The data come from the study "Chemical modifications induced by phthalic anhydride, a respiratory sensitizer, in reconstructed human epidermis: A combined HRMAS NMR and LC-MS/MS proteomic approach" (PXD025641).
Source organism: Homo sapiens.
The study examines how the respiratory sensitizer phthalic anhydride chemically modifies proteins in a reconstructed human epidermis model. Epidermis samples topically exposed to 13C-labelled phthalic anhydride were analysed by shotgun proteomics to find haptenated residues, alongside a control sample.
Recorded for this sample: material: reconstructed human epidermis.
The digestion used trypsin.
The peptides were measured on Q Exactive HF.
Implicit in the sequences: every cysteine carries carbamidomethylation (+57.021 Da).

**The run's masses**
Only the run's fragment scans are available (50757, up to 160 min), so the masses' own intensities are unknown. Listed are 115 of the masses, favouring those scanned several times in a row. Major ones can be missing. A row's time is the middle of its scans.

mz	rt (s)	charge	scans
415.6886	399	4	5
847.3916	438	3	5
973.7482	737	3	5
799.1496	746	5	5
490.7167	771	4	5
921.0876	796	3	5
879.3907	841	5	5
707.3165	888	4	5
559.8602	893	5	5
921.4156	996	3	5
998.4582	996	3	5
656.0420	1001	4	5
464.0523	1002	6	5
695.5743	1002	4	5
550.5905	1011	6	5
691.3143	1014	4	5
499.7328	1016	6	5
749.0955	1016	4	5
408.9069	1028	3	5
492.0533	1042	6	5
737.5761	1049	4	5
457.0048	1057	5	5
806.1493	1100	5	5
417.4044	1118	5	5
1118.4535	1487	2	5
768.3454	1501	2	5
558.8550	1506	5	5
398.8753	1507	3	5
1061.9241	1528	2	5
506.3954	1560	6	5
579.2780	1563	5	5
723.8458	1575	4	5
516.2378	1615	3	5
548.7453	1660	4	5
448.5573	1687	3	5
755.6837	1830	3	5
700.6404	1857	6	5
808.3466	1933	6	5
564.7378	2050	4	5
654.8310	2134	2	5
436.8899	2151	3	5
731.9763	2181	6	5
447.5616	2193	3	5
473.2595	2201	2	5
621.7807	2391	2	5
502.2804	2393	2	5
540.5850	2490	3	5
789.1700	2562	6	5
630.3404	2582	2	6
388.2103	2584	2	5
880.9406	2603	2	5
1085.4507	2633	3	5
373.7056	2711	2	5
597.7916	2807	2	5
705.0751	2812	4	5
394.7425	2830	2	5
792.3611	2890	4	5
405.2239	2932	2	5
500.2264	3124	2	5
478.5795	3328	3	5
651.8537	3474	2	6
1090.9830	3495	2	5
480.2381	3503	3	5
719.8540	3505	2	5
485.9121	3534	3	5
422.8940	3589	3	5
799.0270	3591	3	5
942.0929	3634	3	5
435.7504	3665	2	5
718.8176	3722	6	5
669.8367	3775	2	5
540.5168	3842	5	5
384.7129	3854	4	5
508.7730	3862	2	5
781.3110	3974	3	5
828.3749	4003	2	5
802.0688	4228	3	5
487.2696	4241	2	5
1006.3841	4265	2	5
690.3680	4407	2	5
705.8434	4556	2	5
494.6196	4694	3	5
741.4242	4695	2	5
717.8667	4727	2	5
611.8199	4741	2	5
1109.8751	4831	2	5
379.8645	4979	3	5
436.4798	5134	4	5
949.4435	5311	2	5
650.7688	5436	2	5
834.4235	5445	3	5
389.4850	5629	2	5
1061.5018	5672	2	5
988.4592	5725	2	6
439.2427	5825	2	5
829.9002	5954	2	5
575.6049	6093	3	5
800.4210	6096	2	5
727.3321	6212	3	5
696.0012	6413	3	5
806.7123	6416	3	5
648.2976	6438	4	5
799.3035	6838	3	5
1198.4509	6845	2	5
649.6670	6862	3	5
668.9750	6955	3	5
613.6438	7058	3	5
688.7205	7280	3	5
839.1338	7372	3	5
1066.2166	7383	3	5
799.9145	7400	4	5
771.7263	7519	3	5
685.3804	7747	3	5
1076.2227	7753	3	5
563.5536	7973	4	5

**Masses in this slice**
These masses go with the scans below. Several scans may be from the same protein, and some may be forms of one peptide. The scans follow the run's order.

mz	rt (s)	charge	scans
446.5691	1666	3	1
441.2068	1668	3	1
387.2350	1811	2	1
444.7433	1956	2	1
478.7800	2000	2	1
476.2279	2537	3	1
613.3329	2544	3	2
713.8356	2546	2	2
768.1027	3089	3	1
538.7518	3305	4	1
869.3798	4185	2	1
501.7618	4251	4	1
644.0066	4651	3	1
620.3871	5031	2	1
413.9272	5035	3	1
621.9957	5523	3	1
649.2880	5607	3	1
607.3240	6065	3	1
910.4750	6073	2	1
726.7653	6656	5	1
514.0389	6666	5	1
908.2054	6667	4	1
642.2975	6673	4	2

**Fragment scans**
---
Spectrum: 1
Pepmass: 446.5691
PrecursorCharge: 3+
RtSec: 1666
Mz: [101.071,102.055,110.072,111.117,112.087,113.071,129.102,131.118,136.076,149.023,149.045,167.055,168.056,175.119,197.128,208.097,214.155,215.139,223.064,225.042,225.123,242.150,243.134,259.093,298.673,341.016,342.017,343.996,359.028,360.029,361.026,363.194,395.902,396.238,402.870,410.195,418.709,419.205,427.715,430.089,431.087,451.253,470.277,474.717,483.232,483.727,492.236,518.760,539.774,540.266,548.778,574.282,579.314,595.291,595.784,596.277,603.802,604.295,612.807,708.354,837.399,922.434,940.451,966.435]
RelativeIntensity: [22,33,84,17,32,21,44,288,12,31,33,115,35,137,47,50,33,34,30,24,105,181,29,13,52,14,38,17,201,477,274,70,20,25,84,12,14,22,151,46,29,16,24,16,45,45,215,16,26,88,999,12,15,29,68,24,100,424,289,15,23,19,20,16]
What each peak is: 548.778 = y8^2 | 604.295 = y9-NH3^2 | 612.807 = y9^2 | 492.236 = y7^2 | 242.150 = b2 | 427.715 = y6^2 | 175.119 = y1 | 225.123 = b2-NH3 | 603.802 = y9-H2O^2 | 540.266 = y8-NH3^2 | 110.072 = immonium H | 363.194 = y5^2 | 298.673 = y4^2 | 483.232 = y7-H2O^2 | 483.727 = y7-NH3^2 | 215.139 = int(LE-CO) | 214.155 = a2 | 102.055 = immonium E | 112.087 = immonium R-NH3 | 243.134 = int(LE) | 539.774 = y8-H2O^2 | 837.399 = y6-NH3 | 419.205 = y6-NH3^2 | 101.071 = immonium Q | 966.435 = y7-NH3 | 451.253 = y3-NH3 | 708.354 = y5-NH3 | 579.314 = y4-NH3 | 418.709 = y6-H2O^2 | 259.093 = int(EE)
Matches:
1. LQLEEEQHRR | 0.99
From: Periplakin (PPL, O60437)

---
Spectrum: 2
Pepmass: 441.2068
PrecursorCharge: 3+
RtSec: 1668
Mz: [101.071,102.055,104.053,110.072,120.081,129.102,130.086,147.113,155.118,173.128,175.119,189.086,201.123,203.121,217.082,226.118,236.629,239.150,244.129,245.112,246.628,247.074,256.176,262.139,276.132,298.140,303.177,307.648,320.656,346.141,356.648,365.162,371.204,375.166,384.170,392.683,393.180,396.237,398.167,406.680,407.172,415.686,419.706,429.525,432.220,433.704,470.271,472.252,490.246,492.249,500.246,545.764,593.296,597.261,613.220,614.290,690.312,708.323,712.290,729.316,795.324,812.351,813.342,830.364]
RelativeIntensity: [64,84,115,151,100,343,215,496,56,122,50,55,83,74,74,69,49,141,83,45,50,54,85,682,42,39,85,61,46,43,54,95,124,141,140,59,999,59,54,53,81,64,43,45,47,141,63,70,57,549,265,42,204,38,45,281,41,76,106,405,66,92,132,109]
What each peak is: 393.180 = y3 | 262.139 = y2 | 492.249 = y4 | 147.113 = y1 | 729.316 = b6 | 129.102 = y1-H2O | 614.290 = b5 | 500.246 = b4 | 130.086 = y1-NH3 | 593.296 = y5 | 239.150 = b2-NH3 | 375.166 = y3-H2O | 813.342 = b7-NH3 | 371.204 = b3 | 173.128 = int(TV-CO) | 104.053 = immonium M | 830.364 = b7 | 712.290 = b6-NH3 | 120.081 = b2-NH3^2 | 365.162 = b6^2 | 812.351 = b7-H2O | 256.176 = b2 | 102.055 = immonium E | 201.123 = int(TV) | 244.129 = y2-H2O | 407.172 = b7-NH3^2 | 708.323 = y6 | 217.082 = int(DT) | 472.252 = a4 | 415.686 = b7^2 | 307.648 = b5^2 | 189.086 = int(DT-CO) | 356.648 = b6-NH3^2 | 247.074 = int(MD) | 406.680 = b7-H2O^2 | 246.628 = y4^2 | 245.112 = y2-NH3 | 346.141 = int(VMD) | 690.312 = y6-H2O | 597.261 = b5-NH3
Matches:
1. VRDENDTVMDK | 0.99
From: Caspase recruitment domain-containing protein 18 (CARD18, P57730)

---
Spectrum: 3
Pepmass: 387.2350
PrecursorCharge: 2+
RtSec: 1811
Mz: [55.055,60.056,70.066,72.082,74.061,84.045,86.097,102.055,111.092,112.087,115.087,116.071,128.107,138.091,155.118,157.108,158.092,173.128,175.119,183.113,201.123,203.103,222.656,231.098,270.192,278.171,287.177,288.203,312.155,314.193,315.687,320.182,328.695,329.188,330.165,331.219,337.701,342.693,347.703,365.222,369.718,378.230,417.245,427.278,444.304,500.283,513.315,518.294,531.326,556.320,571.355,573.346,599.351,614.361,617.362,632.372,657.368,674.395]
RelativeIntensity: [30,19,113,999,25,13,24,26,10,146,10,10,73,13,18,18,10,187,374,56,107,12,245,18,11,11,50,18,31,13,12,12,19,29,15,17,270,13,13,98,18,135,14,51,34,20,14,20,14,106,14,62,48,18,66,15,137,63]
What each peak is: 72.082 = immonium V | 175.119 = y1 | 112.087 = immonium R-NH3 | 378.230 = precursor-H2O^2 | 599.351 = b6 | 74.061 = immonium T | 500.283 = b5 | 157.108 = y1-H2O | 571.355 = a6 | 84.045 = immonium Q-NH3 | 158.092 = y1-NH3
Matches:
1. KQTAAVR | 0.30
2. something unlisted | 0.70
From: Zinc finger homeobox protein 4 (ZFHX4, Q86UP3), if the peptide is right

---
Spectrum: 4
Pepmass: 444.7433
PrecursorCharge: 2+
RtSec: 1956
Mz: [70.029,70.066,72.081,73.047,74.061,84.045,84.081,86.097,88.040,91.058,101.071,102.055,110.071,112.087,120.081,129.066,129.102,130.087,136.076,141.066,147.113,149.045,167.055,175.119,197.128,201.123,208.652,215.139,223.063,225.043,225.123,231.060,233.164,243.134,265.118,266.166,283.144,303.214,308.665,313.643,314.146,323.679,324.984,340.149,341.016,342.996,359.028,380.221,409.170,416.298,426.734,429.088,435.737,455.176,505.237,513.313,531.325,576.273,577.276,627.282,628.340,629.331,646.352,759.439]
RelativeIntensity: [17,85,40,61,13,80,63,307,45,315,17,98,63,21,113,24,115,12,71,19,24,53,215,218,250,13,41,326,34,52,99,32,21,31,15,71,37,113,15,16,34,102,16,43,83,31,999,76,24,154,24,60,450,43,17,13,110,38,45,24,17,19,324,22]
What each peak is: 435.737 = precursor-H2O^2 | 215.139 = a2 | 646.352 = y5 | 86.097 = immonium L/I | 175.119 = y1 | 416.298 = y3 | 303.214 = y2 | 531.325 = y4 | 323.679 = y5^2 | 225.123 = b2-H2O | 102.055 = a1 | 84.045 = immonium E-H2O | 380.221 = y6^2 | 266.166 = y4^2 | 84.081 = immonium K-NH3 | 88.040 = immonium D | 340.149 = b3-H2O | 455.176 = b4-H2O | 231.060 = int(DD) | 243.134 = b2 | 759.439 = y6 | 112.087 = immonium R-NH3 | 629.331 = y5-NH3 | 628.340 = y5-H2O | 513.313 = y4-H2O
Matches:
1. ELDDLKR | 0.99
From: Periplakin (PPL, O60437)

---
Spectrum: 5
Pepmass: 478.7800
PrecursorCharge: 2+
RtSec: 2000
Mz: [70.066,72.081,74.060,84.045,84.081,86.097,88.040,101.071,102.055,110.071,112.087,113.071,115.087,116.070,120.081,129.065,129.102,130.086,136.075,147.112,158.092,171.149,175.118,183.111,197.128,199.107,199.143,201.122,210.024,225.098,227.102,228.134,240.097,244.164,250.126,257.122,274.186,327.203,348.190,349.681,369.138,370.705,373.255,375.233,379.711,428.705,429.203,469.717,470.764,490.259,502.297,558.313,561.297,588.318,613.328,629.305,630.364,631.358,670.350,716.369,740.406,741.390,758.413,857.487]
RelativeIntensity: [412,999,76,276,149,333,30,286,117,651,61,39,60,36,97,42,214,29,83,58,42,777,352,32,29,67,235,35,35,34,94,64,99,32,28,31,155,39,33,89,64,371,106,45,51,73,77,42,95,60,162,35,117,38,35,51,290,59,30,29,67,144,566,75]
What each peak is: 72.081 = immonium V | 171.149 = a2 | 758.413 = y6 | 370.705 = y6-H2O^2 | 175.118 = y1 | 101.071 = immonium Q | 84.045 = immonium E-H2O | 199.143 = b2 | 502.297 = y4 | 274.186 = y2 | 741.390 = y6-NH3 | 102.055 = immonium E | 373.255 = y3 | 857.487 = y7 | 740.406 = y6-H2O | 228.134 = int(VQ) | 112.087 = immonium R-NH3 | 379.711 = y6^2 | 158.092 = y1-NH3 | 327.203 = b3 | 613.328 = y5-NH3 | 257.122 = int(QQ)
Matches:
1. VVQQEVVR | 0.99
From: Periplakin (PPL, O60437)

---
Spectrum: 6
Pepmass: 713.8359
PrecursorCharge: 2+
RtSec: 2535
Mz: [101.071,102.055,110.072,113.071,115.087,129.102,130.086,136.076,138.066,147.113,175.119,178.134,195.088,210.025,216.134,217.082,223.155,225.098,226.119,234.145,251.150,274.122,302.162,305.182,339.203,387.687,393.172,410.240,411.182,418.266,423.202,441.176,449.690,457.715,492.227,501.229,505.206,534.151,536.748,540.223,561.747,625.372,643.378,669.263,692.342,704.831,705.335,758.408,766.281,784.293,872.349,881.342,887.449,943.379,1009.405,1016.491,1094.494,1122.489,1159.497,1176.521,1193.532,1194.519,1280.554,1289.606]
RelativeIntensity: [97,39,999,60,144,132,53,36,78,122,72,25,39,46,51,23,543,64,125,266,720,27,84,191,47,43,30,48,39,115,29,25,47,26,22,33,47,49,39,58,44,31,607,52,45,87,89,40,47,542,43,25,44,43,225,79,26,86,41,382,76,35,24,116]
What each peak is: 110.072 = immonium H | 251.150 = b2 | 643.378 = y6 | 223.155 = a2 | 784.293 = b6 | 1176.521 = y10 | 234.145 = y2 | 1009.405 = b8 | 305.182 = y3 | 129.102 = y1-H2O | 226.119 = int(PQ) | 147.113 = y1 | 1289.606 = y11 | 418.266 = y4 | 101.071 = immonium Q | 705.335 = precursor-H2O^2 M+1 | 704.831 = precursor-H2O^2 | 1122.489 = b9 | 1016.491 = y9 | 1193.532 = b10 | 540.223 = b4 | 130.086 = y1-NH3 | 669.263 = b5 | 216.134 = y2-H2O | 534.151 = int(CEED) | 410.240 = int(PQLA) | 766.281 = b6-H2O | 505.206 = b8^2 | 339.203 = int(PQL) | 887.449 = y8 | 561.747 = b9^2 | 1159.497 = y10-NH3 | 758.408 = y7 | 411.182 = b3 | 102.055 = immonium E | 625.372 = y6-H2O | 393.172 = b3-H2O | 274.122 = int(LC) | 1094.494 = a9 | 441.176 = b7^2 | 881.342 = b7 | 1280.554 = b11
Matches:
1. HLCEEDPQLASK | 0.99
From: Caspase recruitment domain-containing protein 18 (CARD18, P57730)

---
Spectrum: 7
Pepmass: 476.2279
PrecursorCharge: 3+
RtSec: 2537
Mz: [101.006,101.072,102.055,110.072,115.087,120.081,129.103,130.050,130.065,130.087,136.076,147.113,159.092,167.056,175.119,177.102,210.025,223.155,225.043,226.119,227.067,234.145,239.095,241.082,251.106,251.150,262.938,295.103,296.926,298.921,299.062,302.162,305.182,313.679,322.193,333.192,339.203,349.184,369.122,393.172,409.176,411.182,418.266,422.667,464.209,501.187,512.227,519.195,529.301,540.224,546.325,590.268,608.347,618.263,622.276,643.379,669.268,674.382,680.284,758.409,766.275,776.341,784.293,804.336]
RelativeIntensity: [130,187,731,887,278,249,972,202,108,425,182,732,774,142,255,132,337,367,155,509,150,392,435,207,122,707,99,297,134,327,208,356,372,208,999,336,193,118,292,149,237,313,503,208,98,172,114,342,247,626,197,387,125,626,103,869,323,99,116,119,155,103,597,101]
Same neutral mass as scan 6, in a different charge state and at about the same time. Recurring here: scan 6's b5, b6, y1, y2, y3, y4, y6 and y7.
What each peak is: 322.193 = y6^2 | 129.103 = y1-H2O | 110.072 = immonium H | 643.379 = y6 | 147.113 = y1 | 102.055 = immonium E | 251.150 = b2 | 540.224 = b4 | 784.293 = b6 | 226.119 = int(PQ) | 418.266 = y4 | 130.087 = y1-NH3 | 234.145 = y2 | 305.182 = y3 | 223.155 = a2 | 669.268 = b5 | 411.182 = b3 | 529.301 = y5-NH3 | 313.679 = y6-NH3^2 | 546.325 = y5 | 339.203 = int(PQL) | 101.072 = immonium Q | 393.172 = b3-H2O | 758.409 = y7 | 512.227 = a4
Matches:
1. HLCEEDPQLASK | 0.99
From: Caspase recruitment domain-containing protein 18 (CARD18, P57730)

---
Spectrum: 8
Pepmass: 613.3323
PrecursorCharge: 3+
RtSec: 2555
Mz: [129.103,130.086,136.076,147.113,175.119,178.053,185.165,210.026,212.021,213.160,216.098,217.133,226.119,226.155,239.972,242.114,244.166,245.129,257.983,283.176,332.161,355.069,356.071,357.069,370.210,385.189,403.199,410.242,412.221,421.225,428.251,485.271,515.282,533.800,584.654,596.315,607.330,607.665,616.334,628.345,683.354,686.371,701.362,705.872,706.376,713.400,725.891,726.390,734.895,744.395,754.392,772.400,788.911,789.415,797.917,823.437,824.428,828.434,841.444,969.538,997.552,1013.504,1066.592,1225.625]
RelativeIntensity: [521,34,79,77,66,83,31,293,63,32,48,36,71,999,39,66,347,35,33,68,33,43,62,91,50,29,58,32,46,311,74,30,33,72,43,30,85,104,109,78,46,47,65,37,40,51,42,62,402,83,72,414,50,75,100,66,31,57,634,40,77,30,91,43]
What each peak is: 226.155 = y2-H2O | 841.444 = y8 | 129.103 = y1-H2O | 772.400 = b8 | 734.895 = y14^2 | 244.166 = y2 | 421.225 = y8^2 | 616.334 = y6 | 607.665 = precursor-H2O^3 M+1 | 797.917 = b16^2 | 1066.592 = y10 | 607.330 = precursor-H2O^3 | 744.395 = y7 | 628.345 = int(PKPFSA) | 147.113 = y1 | 997.552 = b10 | 789.415 = b16-H2O^2 M+1 | 428.251 = y4 | 754.392 = b15^2 | 533.800 = y10^2 | 226.119 = int(PQ) | 283.176 = int(GPK) | 242.114 = b3 | 823.437 = y8-H2O | 701.362 = b7 | 726.390 = y14-H2O^2 M+1 | 403.199 = int(PFSA) | 370.210 = b4 | 788.911 = b16-H2O^2 | 686.371 = y13^2 | 412.221 = y8-H2O^2 | 683.354 = b7-H2O | 725.891 = y14-H2O^2 | 706.376 = b14^2 M+1 | 969.538 = y9 | 705.872 = b14^2 | 217.133 = int(PF-CO) | 245.129 = int(PF) | 130.086 = y1-NH3 | 515.282 = y5 | 332.161 = int(PFS) | 410.242 = y4-H2O | 596.315 = b6-H2O | 485.271 = y9^2
Matches:
1. SGPKPFSAPKPQTSPSPK | 0.99
From: Adenylyl cyclase-associated protein 1 (CAP1, Q01518)

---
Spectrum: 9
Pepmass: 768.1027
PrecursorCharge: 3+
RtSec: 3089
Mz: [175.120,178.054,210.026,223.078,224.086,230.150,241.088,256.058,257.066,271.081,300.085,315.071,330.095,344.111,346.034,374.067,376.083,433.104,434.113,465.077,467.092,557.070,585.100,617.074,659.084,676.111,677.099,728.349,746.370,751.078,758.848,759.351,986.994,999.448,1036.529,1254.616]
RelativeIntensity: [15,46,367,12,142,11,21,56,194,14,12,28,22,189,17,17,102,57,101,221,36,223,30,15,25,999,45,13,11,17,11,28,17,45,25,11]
What each peak is: none made
Matches: unassigned

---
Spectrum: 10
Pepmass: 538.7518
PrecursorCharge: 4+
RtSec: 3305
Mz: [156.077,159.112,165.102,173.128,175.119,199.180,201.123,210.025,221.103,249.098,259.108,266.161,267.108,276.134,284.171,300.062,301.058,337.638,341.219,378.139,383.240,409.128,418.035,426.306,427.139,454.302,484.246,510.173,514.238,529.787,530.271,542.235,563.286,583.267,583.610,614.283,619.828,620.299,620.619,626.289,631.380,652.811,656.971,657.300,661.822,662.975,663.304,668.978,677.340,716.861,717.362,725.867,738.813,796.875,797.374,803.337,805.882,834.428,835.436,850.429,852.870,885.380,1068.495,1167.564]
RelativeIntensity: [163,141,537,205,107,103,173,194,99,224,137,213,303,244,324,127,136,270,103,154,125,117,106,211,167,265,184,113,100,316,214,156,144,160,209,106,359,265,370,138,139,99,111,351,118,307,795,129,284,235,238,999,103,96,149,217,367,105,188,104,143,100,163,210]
What each peak is: 725.867 = y12^2 | 805.882 = y13^2 | 619.828 = y10^2 | 284.171 = y2 | 677.340 = y11^2 | 276.134 = b2 | 717.362 = y12-H2O^2 M+1 | 716.861 = y12-H2O^2 | 266.161 = y2-H2O | 484.246 = y12^3 | 427.139 = int(EHC) | 542.235 = b4 | 797.374 = y13-NH3^2 | 563.286 = y9^2 | 626.289 = y15^3 | 259.108 = b2-NH3 | 668.978 = y16^3 | 383.240 = y3 | 409.128 = int(EHC-H2O) | 510.173 = int(HCPD) | 885.380 = b14^2 | 514.238 = a4 | 796.875 = y13-H2O^2
Matches:
1. FQEHCPDLERQEAEVHK | 0.99
From: Periplakin (PPL, O60437)

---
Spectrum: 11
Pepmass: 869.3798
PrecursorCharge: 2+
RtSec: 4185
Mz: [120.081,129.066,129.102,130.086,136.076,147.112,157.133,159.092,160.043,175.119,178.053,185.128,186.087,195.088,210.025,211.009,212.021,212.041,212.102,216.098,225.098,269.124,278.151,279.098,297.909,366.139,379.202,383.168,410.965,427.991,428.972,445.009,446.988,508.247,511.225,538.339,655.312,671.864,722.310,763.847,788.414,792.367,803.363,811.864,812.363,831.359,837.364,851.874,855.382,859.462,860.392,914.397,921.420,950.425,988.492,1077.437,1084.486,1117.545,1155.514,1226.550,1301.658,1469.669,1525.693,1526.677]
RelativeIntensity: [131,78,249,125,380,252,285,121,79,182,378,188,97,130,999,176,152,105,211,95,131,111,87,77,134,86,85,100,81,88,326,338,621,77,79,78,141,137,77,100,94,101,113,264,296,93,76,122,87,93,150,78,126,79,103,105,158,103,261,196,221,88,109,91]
What each peak is: 136.076 = immonium Y | 812.363 = y14^2 | 1155.514 = y9 | 147.112 = y1 | 129.102 = y1-H2O | 212.102 = b2 | 1226.550 = y10 | 1084.486 = y8 | 860.392 = precursor-H2O^2 | 655.312 = y5 | 120.081 = immonium F | 921.420 = y7 | 130.086 = y1-NH3 | 803.363 = y14-H2O^2 | 269.124 = b3 | 792.367 = y6 | 383.168 = b4 | 763.847 = y13^2 | 1526.677 = y13 | 278.151 = y2 | 366.139 = b4-NH3 | 379.202 = y3 | 508.247 = y4
Matches:
1. NPGNQ(+0.98)AAYEHFETMK | 0.75
2. NPGNQAAYEHFETMK isolated at M+1 | 0.20
3. NPGN(+0.98)QAAYEHFETMK | 0.05
From: Vinculin (VCL, P18206)

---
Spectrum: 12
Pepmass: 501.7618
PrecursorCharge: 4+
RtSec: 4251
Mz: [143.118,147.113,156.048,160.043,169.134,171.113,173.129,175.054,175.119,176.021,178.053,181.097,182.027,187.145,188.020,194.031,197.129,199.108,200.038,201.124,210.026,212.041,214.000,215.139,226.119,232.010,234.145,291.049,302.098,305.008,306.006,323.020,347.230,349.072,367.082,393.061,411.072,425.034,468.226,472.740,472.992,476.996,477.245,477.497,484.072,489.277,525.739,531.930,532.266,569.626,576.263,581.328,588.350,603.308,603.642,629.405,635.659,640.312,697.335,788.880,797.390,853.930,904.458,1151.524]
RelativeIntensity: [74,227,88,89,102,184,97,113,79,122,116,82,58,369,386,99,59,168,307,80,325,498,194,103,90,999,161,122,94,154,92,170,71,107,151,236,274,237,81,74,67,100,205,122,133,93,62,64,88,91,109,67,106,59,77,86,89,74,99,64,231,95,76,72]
What each peak is: 797.390 = y14^2 | 147.113 = y1 | 477.245 = y17^4 M+1 | 234.145 = y2 | 477.497 = y17^4 M+2 | 576.263 = y10^2 | 169.134 = a2 | 476.996 = y17^4 | 697.335 = y12^2 | 853.930 = y15^2 | 569.626 = y15^3 | 635.659 = y17^3 | 532.266 = y14^3 M+1 | 468.226 = y8^2 | 603.642 = y16^3 M+1 | 904.458 = y16^2 | 640.312 = y11^2 | 1151.524 = y10 | 347.230 = y3 | 581.328 = y5 | 788.880 = y14-NH3^2 | 531.930 = y14^3 | 525.739 = y9^2 | 197.129 = b2 | 603.308 = y16^3
Matches:
1. VPTISINKTDGCHAYLSK | 0.99
From: Adenylyl cyclase-associated protein 1 (CAP1, Q01518)

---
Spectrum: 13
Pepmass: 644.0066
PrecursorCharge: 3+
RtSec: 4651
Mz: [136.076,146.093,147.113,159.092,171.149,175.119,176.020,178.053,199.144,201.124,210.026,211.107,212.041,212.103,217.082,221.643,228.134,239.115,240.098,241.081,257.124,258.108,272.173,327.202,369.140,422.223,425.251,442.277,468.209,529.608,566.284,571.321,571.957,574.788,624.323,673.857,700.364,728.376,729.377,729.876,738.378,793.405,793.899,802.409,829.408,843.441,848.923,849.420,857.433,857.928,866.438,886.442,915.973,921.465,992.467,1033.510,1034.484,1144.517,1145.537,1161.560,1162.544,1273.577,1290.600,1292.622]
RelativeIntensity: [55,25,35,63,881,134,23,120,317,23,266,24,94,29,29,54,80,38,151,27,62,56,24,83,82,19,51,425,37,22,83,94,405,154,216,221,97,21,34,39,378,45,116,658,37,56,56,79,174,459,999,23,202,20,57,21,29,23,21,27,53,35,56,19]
Compared with scan 5, the neutral mass is about 973.45 Da heavier. Shared peaks include that scan's b2, b3 and y1. Shifted by that mass, divided by the ion's charge: that scan's y6^2 to 866.438 (y14^2 here).
What each peak is: 866.438 = y14^2 | 171.149 = a2 | 802.409 = y13^2 | 857.928 = y14-NH3^2 | 442.277 = y4 | 738.378 = y12^2 | 199.144 = b2 | 673.857 = y11^2 | 624.323 = y10^2 | 915.973 = y15^2 | 857.433 = y14-H2O^2 | 574.788 = y9^2 | 240.098 = int(QE-H2O) | 175.119 = y1 | 793.899 = y13-NH3^2 | 700.364 = y6 | 571.321 = y5 | 327.202 = b3 | 228.134 = int(VQ) | 257.124 = int(QQ) | 992.467 = y8 | 258.108 = int(QE) | 136.076 = immonium Y | 221.643 = y4^2 | 425.251 = y4-NH3 | 793.405 = b13^2 | 729.876 = y12-H2O^2 M+1 | 829.408 = y7 | 729.377 = y12-H2O^2
Matches:
1. VVQQEVVRYEEEPGLR | 0.99
From: Periplakin (PPL, O60437)

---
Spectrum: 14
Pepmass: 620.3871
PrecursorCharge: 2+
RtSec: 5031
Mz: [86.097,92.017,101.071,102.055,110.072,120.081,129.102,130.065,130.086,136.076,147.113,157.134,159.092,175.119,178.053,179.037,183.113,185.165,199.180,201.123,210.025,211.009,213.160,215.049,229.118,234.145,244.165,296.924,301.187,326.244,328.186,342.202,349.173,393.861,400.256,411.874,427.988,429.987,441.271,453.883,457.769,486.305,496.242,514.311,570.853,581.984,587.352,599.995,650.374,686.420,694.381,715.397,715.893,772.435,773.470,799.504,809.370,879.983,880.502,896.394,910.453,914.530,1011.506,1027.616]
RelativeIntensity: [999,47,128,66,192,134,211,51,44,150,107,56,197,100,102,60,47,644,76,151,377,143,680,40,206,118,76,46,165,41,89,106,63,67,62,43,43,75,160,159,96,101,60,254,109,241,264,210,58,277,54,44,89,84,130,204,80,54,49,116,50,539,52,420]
What each peak is: 86.097 = immonium L/I | 213.160 = b2 | 185.165 = a2 | 914.530 = y9 | 1027.616 = y10 | 686.420 = y7 | 587.352 = y6 | 514.311 = y10^2 | 129.102 = y1-H2O | 229.118 = int(ID) | 799.504 = y8 | 301.187 = y3 | 441.271 = b4 | 201.123 = int(VT) | 570.853 = y11^2 | 147.113 = y1 | 342.202 = int(LID) | 486.305 = y5 | 457.769 = y9^2 | 328.186 = int(DLV) | 244.165 = y2 | 400.256 = y8^2 | 183.113 = int(VT-H2O) | 130.086 = y1-NH3 | 326.244 = b3
Matches:
1. VLIDLVTGKGPK | 0.99
From: Caspase recruitment domain-containing protein 18 (CARD18, P57730)

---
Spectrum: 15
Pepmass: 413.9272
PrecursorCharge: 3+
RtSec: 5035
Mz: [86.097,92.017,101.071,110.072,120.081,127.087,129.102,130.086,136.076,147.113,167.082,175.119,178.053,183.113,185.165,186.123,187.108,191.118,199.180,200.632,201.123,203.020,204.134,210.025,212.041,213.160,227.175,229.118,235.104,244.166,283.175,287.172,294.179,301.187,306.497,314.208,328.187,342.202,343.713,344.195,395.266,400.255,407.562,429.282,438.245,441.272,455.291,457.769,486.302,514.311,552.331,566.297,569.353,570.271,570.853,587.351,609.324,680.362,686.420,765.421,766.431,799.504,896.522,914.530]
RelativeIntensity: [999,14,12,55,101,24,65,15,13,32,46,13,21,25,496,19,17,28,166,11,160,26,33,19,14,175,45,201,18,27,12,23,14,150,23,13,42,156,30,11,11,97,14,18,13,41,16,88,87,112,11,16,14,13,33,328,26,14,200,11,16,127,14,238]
The same neutral mass as scan 14, in a different charge state and at about the same time. Shared peaks include that scan's y6, y7, y8, y8^2, y9, y9^2, y10^2 and y11^2.
What each peak is: 86.097 = immonium L/I | 185.165 = a2 | 587.351 = y6 | 914.530 = y9 | 229.118 = int(ID) | 686.420 = y7 | 213.160 = b2 | 199.180 = int(LI-CO) | 201.123 = int(VT) | 342.202 = int(LID) | 301.187 = y3 | 799.504 = y8 | 514.311 = y10^2 | 400.255 = y8^2 | 457.769 = y9^2 | 486.302 = y5 | 129.102 = y1-H2O | 227.175 = int(LI) | 328.187 = int(DLV) | 441.272 = b4 | 570.853 = y11^2 | 147.113 = y1 | 343.713 = y7^2 | 244.166 = y2 | 183.113 = int(VT-H2O) | 287.172 = int(TGK) | 186.123 = int(GK) | 429.282 = y4 | 130.086 = y1-NH3 | 896.522 = y9-H2O | 294.179 = y6^2 | 314.208 = int(LVT) | 283.175 = y3-H2O | 344.195 = int(TGKG)
Matches:
1. VLIDLVTGKGPK | 0.99
From: Caspase recruitment domain-containing protein 18 (CARD18, P57730)

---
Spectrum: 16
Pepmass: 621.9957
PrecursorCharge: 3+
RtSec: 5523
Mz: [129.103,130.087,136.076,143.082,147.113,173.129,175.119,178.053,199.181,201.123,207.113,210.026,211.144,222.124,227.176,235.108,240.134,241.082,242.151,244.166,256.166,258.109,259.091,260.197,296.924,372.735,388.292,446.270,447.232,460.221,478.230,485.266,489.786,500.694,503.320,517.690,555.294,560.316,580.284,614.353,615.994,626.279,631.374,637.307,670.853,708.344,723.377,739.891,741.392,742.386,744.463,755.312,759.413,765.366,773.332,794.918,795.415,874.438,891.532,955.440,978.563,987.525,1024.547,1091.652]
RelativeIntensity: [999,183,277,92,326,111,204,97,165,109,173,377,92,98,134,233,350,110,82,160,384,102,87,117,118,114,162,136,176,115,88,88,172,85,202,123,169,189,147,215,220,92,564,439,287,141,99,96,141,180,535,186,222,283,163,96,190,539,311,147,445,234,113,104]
What each peak is: 129.103 = y1-H2O | 631.374 = y5 | 744.463 = y6 | 978.563 = y8 | 240.134 = b2-H2O | 147.113 = y1 | 891.532 = y7 | 615.994 = precursor-H2O^3 | 614.353 = y5-NH3 | 503.320 = y4 | 795.415 = y13-NH3^2 | 130.087 = y1-NH3 | 489.786 = y8^2 | 773.332 = b6 | 388.292 = y3 | 955.440 = b8-H2O | 446.270 = y7^2 | 260.197 = y2 | 372.735 = y6^2 | 1091.652 = y9 | 739.891 = y12^2 | 794.918 = y13-H2O^2 | 626.279 = b5-H2O
Matches:
1. EKQEEELSFLQDKLK | 0.99
From: Periplakin (PPL, O60437)

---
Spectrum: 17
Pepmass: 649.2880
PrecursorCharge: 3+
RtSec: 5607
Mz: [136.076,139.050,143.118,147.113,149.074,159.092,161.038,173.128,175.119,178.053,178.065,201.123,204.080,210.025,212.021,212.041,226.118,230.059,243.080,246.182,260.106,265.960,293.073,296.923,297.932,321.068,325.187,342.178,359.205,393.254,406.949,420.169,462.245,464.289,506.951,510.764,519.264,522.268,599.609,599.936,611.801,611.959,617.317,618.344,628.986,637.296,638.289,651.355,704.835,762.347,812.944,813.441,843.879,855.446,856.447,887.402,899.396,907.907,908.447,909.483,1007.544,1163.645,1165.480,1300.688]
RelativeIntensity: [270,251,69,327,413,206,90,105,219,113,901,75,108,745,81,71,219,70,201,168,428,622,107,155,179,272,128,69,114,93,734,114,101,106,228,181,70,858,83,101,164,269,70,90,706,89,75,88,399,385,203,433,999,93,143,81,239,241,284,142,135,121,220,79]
What each peak is: 843.879 = y13^2 | 522.268 = y4 | 260.106 = b2 | 704.835 = y11^2 | 762.347 = y12^2 | 136.076 = immonium Y | 907.907 = y14^2 | 899.396 = y14-NH3^2 | 175.119 = y1 | 159.092 = immonium W | 243.080 = b2-NH3 | 510.764 = y8^2 | 611.801 = y10^2 | 359.205 = y3 | 637.296 = y5 | 342.178 = y3-NH3
Matches:
1. MQYDWSDRNLDYPSR | 0.99
From: Periplakin (PPL, O60437)

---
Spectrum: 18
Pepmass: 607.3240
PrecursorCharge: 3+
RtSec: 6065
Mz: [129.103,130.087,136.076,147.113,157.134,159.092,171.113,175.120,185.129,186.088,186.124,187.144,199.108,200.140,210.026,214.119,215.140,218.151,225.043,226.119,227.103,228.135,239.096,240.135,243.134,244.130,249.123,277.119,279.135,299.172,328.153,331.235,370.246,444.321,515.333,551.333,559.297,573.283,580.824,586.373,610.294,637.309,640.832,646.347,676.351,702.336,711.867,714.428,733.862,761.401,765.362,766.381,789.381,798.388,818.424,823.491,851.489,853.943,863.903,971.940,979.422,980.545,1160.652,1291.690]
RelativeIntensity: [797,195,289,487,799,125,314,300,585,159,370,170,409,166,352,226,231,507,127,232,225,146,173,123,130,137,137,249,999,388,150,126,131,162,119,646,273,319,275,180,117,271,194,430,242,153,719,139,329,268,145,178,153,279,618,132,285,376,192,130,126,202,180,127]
What each peak is: 157.134 = a2 | 129.103 = y1-H2O | 711.867 = y12^2 | 818.424 = y14^2 | 185.129 = b2 | 218.151 = y2 | 147.113 = y1 | 646.347 = y11^2 | 299.172 = b3 | 853.943 = y15^2 | 136.076 = immonium Y | 580.824 = y10^2 | 761.401 = y13^2 | 130.087 = y1-NH3 | 1160.652 = y10 | 200.140 = y2-H2O | 444.321 = y4 | 1291.690 = y11 | 331.235 = y3
Matches:
1. LANVMMGPYRQDLLAK | 0.99
From: Vinculin (VCL, P18206)

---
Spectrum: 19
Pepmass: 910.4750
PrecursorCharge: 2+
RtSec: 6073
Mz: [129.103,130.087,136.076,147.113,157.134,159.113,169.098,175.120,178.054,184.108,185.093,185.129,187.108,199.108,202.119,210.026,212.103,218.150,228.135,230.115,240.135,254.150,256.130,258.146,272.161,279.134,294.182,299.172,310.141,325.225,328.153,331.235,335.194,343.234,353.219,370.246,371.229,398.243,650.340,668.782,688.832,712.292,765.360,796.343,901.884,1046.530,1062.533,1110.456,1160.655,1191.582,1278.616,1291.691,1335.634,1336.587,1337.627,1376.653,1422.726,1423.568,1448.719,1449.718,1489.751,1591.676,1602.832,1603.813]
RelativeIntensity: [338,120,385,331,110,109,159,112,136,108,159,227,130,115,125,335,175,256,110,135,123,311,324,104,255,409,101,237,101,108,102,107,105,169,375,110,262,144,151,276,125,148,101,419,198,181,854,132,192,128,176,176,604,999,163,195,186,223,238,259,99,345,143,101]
The same neutral mass as scan 18, at another charge and at about the same time. Shared peaks include scan 18's b2, b3, y1, y2, y3, y10 and y11.
What each peak is: 136.076 = immonium Y | 129.103 = y1-H2O | 147.113 = y1 | 218.150 = y2 | 299.172 = b3 | 185.129 = b2 | 1376.653 = b12 | 1160.655 = y10 | 1422.726 = y12 | 1291.691 = y11 | 398.243 = b4 | 1602.832 = b14 | 688.832 = b12^2 | 130.087 = y1-NH3 | 370.246 = a4 | 157.134 = a2 | 331.235 = y3 | 1489.751 = b13
Matches:
1. LANVMMGPYRQDLLAK | 0.90
From: Vinculin (VCL, P18206)

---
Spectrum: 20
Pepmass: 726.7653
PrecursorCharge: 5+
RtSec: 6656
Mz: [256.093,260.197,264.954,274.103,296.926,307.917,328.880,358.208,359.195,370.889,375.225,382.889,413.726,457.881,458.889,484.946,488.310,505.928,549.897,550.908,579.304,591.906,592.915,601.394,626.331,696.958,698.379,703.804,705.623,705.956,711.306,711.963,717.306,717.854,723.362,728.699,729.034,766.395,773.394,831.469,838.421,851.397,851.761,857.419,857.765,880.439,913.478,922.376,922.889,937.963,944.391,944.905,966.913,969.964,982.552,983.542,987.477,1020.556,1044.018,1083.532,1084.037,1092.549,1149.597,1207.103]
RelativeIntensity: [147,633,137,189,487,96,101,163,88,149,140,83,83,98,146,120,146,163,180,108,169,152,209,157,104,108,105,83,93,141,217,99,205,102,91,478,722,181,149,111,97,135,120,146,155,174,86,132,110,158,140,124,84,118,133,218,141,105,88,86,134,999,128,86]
What each peak is: 1092.549 = y18^2 | 729.034 = y18^3 M+1 | 728.699 = y18^3 | 274.103 = int(GTD) | 766.395 = y19^3 | 880.439 = y14^2 | 773.394 = y6 | 256.093 = int(GTD-H2O) | 857.419 = y22^3 | 987.477 = y16^2 | 375.225 = y3 | 1084.037 = y18-NH3^2 | 698.379 = b6 | 626.331 = y5 | 838.421 = y21^3 | 723.362 = precursor-NH3^5 | 1044.018 = y17^2 | 1083.532 = y18-H2O^2 | 913.478 = b8 | 413.726 = b7^2
Matches:
1. LDKLNNQSFGTDLPLVDHQVEEHNIFHNEVK | 0.90
From: Periplakin (PPL, O60437)

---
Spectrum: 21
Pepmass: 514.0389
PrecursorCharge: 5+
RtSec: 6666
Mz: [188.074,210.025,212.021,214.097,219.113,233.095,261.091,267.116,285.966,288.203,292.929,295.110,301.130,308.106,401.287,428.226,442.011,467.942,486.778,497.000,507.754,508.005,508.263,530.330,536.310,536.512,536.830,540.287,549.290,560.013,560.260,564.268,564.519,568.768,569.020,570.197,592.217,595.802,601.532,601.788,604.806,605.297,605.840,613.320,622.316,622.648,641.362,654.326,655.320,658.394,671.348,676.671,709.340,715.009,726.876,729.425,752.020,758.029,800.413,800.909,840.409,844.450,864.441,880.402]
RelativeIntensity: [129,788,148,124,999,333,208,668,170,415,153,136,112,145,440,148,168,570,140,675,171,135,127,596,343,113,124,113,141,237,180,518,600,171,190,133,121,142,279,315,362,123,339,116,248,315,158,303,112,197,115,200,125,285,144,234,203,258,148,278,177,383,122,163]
What each peak is: 267.116 = a2 | 530.330 = y4 | 401.287 = y3 | 288.203 = y2 | 844.450 = y7 | 536.310 = y9^2 | 622.648 = y15^3 M+1 | 715.009 = y17^3 | 800.909 = y13^2 M+1 | 758.029 = y18^3 | 622.316 = y15^3 | 729.425 = y6 | 676.671 = y16^3 | 658.394 = y5 | 641.362 = y5-NH3 | 800.413 = y13^2 | 726.876 = y12^2 | 486.778 = y8^2 | 295.110 = b2 | 864.441 = y14^2
Matches:
1. YMEDYHQFHEDVKDAQELLR | 0.99
From: Periplakin (PPL, O60437)

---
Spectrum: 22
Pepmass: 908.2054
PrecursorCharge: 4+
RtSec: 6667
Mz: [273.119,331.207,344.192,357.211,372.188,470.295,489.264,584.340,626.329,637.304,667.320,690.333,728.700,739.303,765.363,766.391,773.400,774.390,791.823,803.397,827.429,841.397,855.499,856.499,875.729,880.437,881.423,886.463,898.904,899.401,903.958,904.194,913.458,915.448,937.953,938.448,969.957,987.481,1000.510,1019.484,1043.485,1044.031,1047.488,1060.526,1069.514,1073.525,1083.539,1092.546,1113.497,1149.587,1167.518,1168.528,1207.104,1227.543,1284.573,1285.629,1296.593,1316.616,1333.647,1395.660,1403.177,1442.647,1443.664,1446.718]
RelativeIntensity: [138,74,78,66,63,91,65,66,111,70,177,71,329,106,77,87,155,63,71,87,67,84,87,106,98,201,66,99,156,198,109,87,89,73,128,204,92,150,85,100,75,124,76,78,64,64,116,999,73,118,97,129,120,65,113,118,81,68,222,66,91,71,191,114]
Same neutral mass as scan 20, in a different charge state and at about the same time. The peaks in common include scan 20's y5, y6, y14^2, y16^2, y17^2, y18^2, y18^3 and y19^3.
What each peak is: 1092.546 = y18^2 | 728.700 = y18^3 | 1333.647 = b12 | 938.448 = y15^2 M+1 | 880.437 = y14^2 | 667.320 = b12^2 | 773.400 = y6 | 987.481 = y16^2 | 937.953 = y15^2 | 1044.031 = y17^2 | 1285.629 = y22^2 | 1083.539 = y18-H2O^2 | 1446.718 = b13 | 626.329 = y5 | 903.958 = precursor-NH3^4 | 886.463 = y7 | 470.295 = b4 | 913.458 = b8 | 766.391 = y19^3 | 803.397 = y13-NH3^2 | 1000.510 = y8 | 1060.526 = b9 | 915.448 = b24^3 | 1316.616 = b12-NH3 | 1395.660 = y11 | 357.211 = b3 | 584.340 = b5 | 489.264 = y4
Matches:
1. LDKLNNQSFGTDLPLVDHQVEEHNIFHNEVK | 0.99
From: Periplakin (PPL, O60437)

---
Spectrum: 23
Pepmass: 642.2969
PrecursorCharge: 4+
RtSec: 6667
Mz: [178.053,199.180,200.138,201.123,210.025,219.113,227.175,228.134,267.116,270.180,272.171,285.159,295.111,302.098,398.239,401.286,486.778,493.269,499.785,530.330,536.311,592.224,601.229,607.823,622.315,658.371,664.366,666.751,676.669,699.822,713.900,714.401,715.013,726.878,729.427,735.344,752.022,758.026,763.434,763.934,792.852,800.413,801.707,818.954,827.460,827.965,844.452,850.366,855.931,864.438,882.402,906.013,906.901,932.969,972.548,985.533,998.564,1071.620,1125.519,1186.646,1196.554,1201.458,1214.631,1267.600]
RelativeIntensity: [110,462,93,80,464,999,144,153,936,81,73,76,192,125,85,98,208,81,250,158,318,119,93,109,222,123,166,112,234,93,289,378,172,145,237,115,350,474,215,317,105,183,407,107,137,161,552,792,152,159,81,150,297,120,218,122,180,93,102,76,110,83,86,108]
The same neutral mass as scan 21, in a different charge state and at about the same time. Shared peaks include scan 21's y9^2, y12^2, y13^2, y14^2, y15^3, y16^3, y17^3 and y18^3.
What each peak is: 267.116 = a2 | 844.452 = y7 | 758.026 = y18^3 | 801.707 = y19^3 | 536.311 = y9^2 | 729.427 = y6 | 676.669 = y16^3 | 622.315 = y15^3 | 972.548 = y8 | 486.778 = y8^2 | 295.111 = b2 | 800.413 = y13^2 | 715.013 = y17^3 | 864.438 = y14^2 | 530.330 = y4 | 855.931 = y14-NH3^2 | 726.878 = y12^2 | 932.969 = y15^2 | 401.286 = y3 | 1071.620 = y9 | 1186.646 = y10
Matches:
1. YMEDYHQFHEDVKDAQELLR | 0.99
From: Periplakin (PPL, O60437)

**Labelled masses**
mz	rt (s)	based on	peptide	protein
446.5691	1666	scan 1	LQLEEEQHRR	PPL
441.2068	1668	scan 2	VRDENDTVMDK	CARD18
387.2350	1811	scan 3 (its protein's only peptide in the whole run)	KQTAAVR (only a guess)	ZFHX4, if the peptide is right (rests on one peptide)
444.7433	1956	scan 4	ELDDLKR	PPL
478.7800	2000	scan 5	VVQQEVVR	PPL
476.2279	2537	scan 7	HLCEEDPQLASK	CARD18
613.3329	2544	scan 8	SGPKPFSAPKPQTSPSPK	CAP1
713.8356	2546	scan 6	HLCEEDPQLASK	CARD18
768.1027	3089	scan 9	unlabelled	-
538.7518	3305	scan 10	FQEHCPDLERQEAEVHK	PPL
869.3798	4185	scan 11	NPGNQ(+0.98)AAYEHFETMK (modification uncertain)	VCL
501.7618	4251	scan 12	VPTISINKTDGCHAYLSK	CAP1
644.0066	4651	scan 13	VVQQEVVRYEEEPGLR	PPL
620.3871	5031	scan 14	VLIDLVTGKGPK	CARD18
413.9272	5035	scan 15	VLIDLVTGKGPK	CARD18
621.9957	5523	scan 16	EKQEEELSFLQDKLK	PPL
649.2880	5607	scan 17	MQYDWSDRNLDYPSR	PPL
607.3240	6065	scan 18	LANVMMGPYRQDLLAK	VCL
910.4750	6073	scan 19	LANVMMGPYRQDLLAK	VCL
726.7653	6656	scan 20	LDKLNNQSFGTDLPLVDHQVEEHNIFHNEVK	PPL
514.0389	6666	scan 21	YMEDYHQFHEDVKDAQELLR	PPL
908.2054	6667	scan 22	LDKLNNQSFGTDLPLVDHQVEEHNIFHNEVK	PPL
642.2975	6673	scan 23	YMEDYHQFHEDVKDAQELLR	PPL

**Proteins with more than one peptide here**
- Scans 1, 4, 5, 10, 13, 16, 17, 20, 21, 22 and 23: 9 peptides of Periplakin (PPL, O60437). These scans cover residues 146-176, 237-251, 318-337, 690-706, 1085-1099, 1350-1365, 1464-1473 and 1618-1624 of its 1756 residues.
- Scans 2, 6, 7, 14 and 15: 3 peptides of Caspase recruitment domain-containing protein 18 (CARD18, P57730). These scans cover residues 43-53, 56-67 and 75-86 of its 90 residues.
- Scans 8 and 12: 2 peptides of Adenylyl cyclase-associated protein 1 (CAP1, Q01518). These scans cover residues 295-312 and 405-422 of its 475 residues.
- Scans 11, 18 and 19: 2 peptides of Vinculin (VCL, P18206). These scans cover residues 529-544 and 685-699 of its 1134 residues.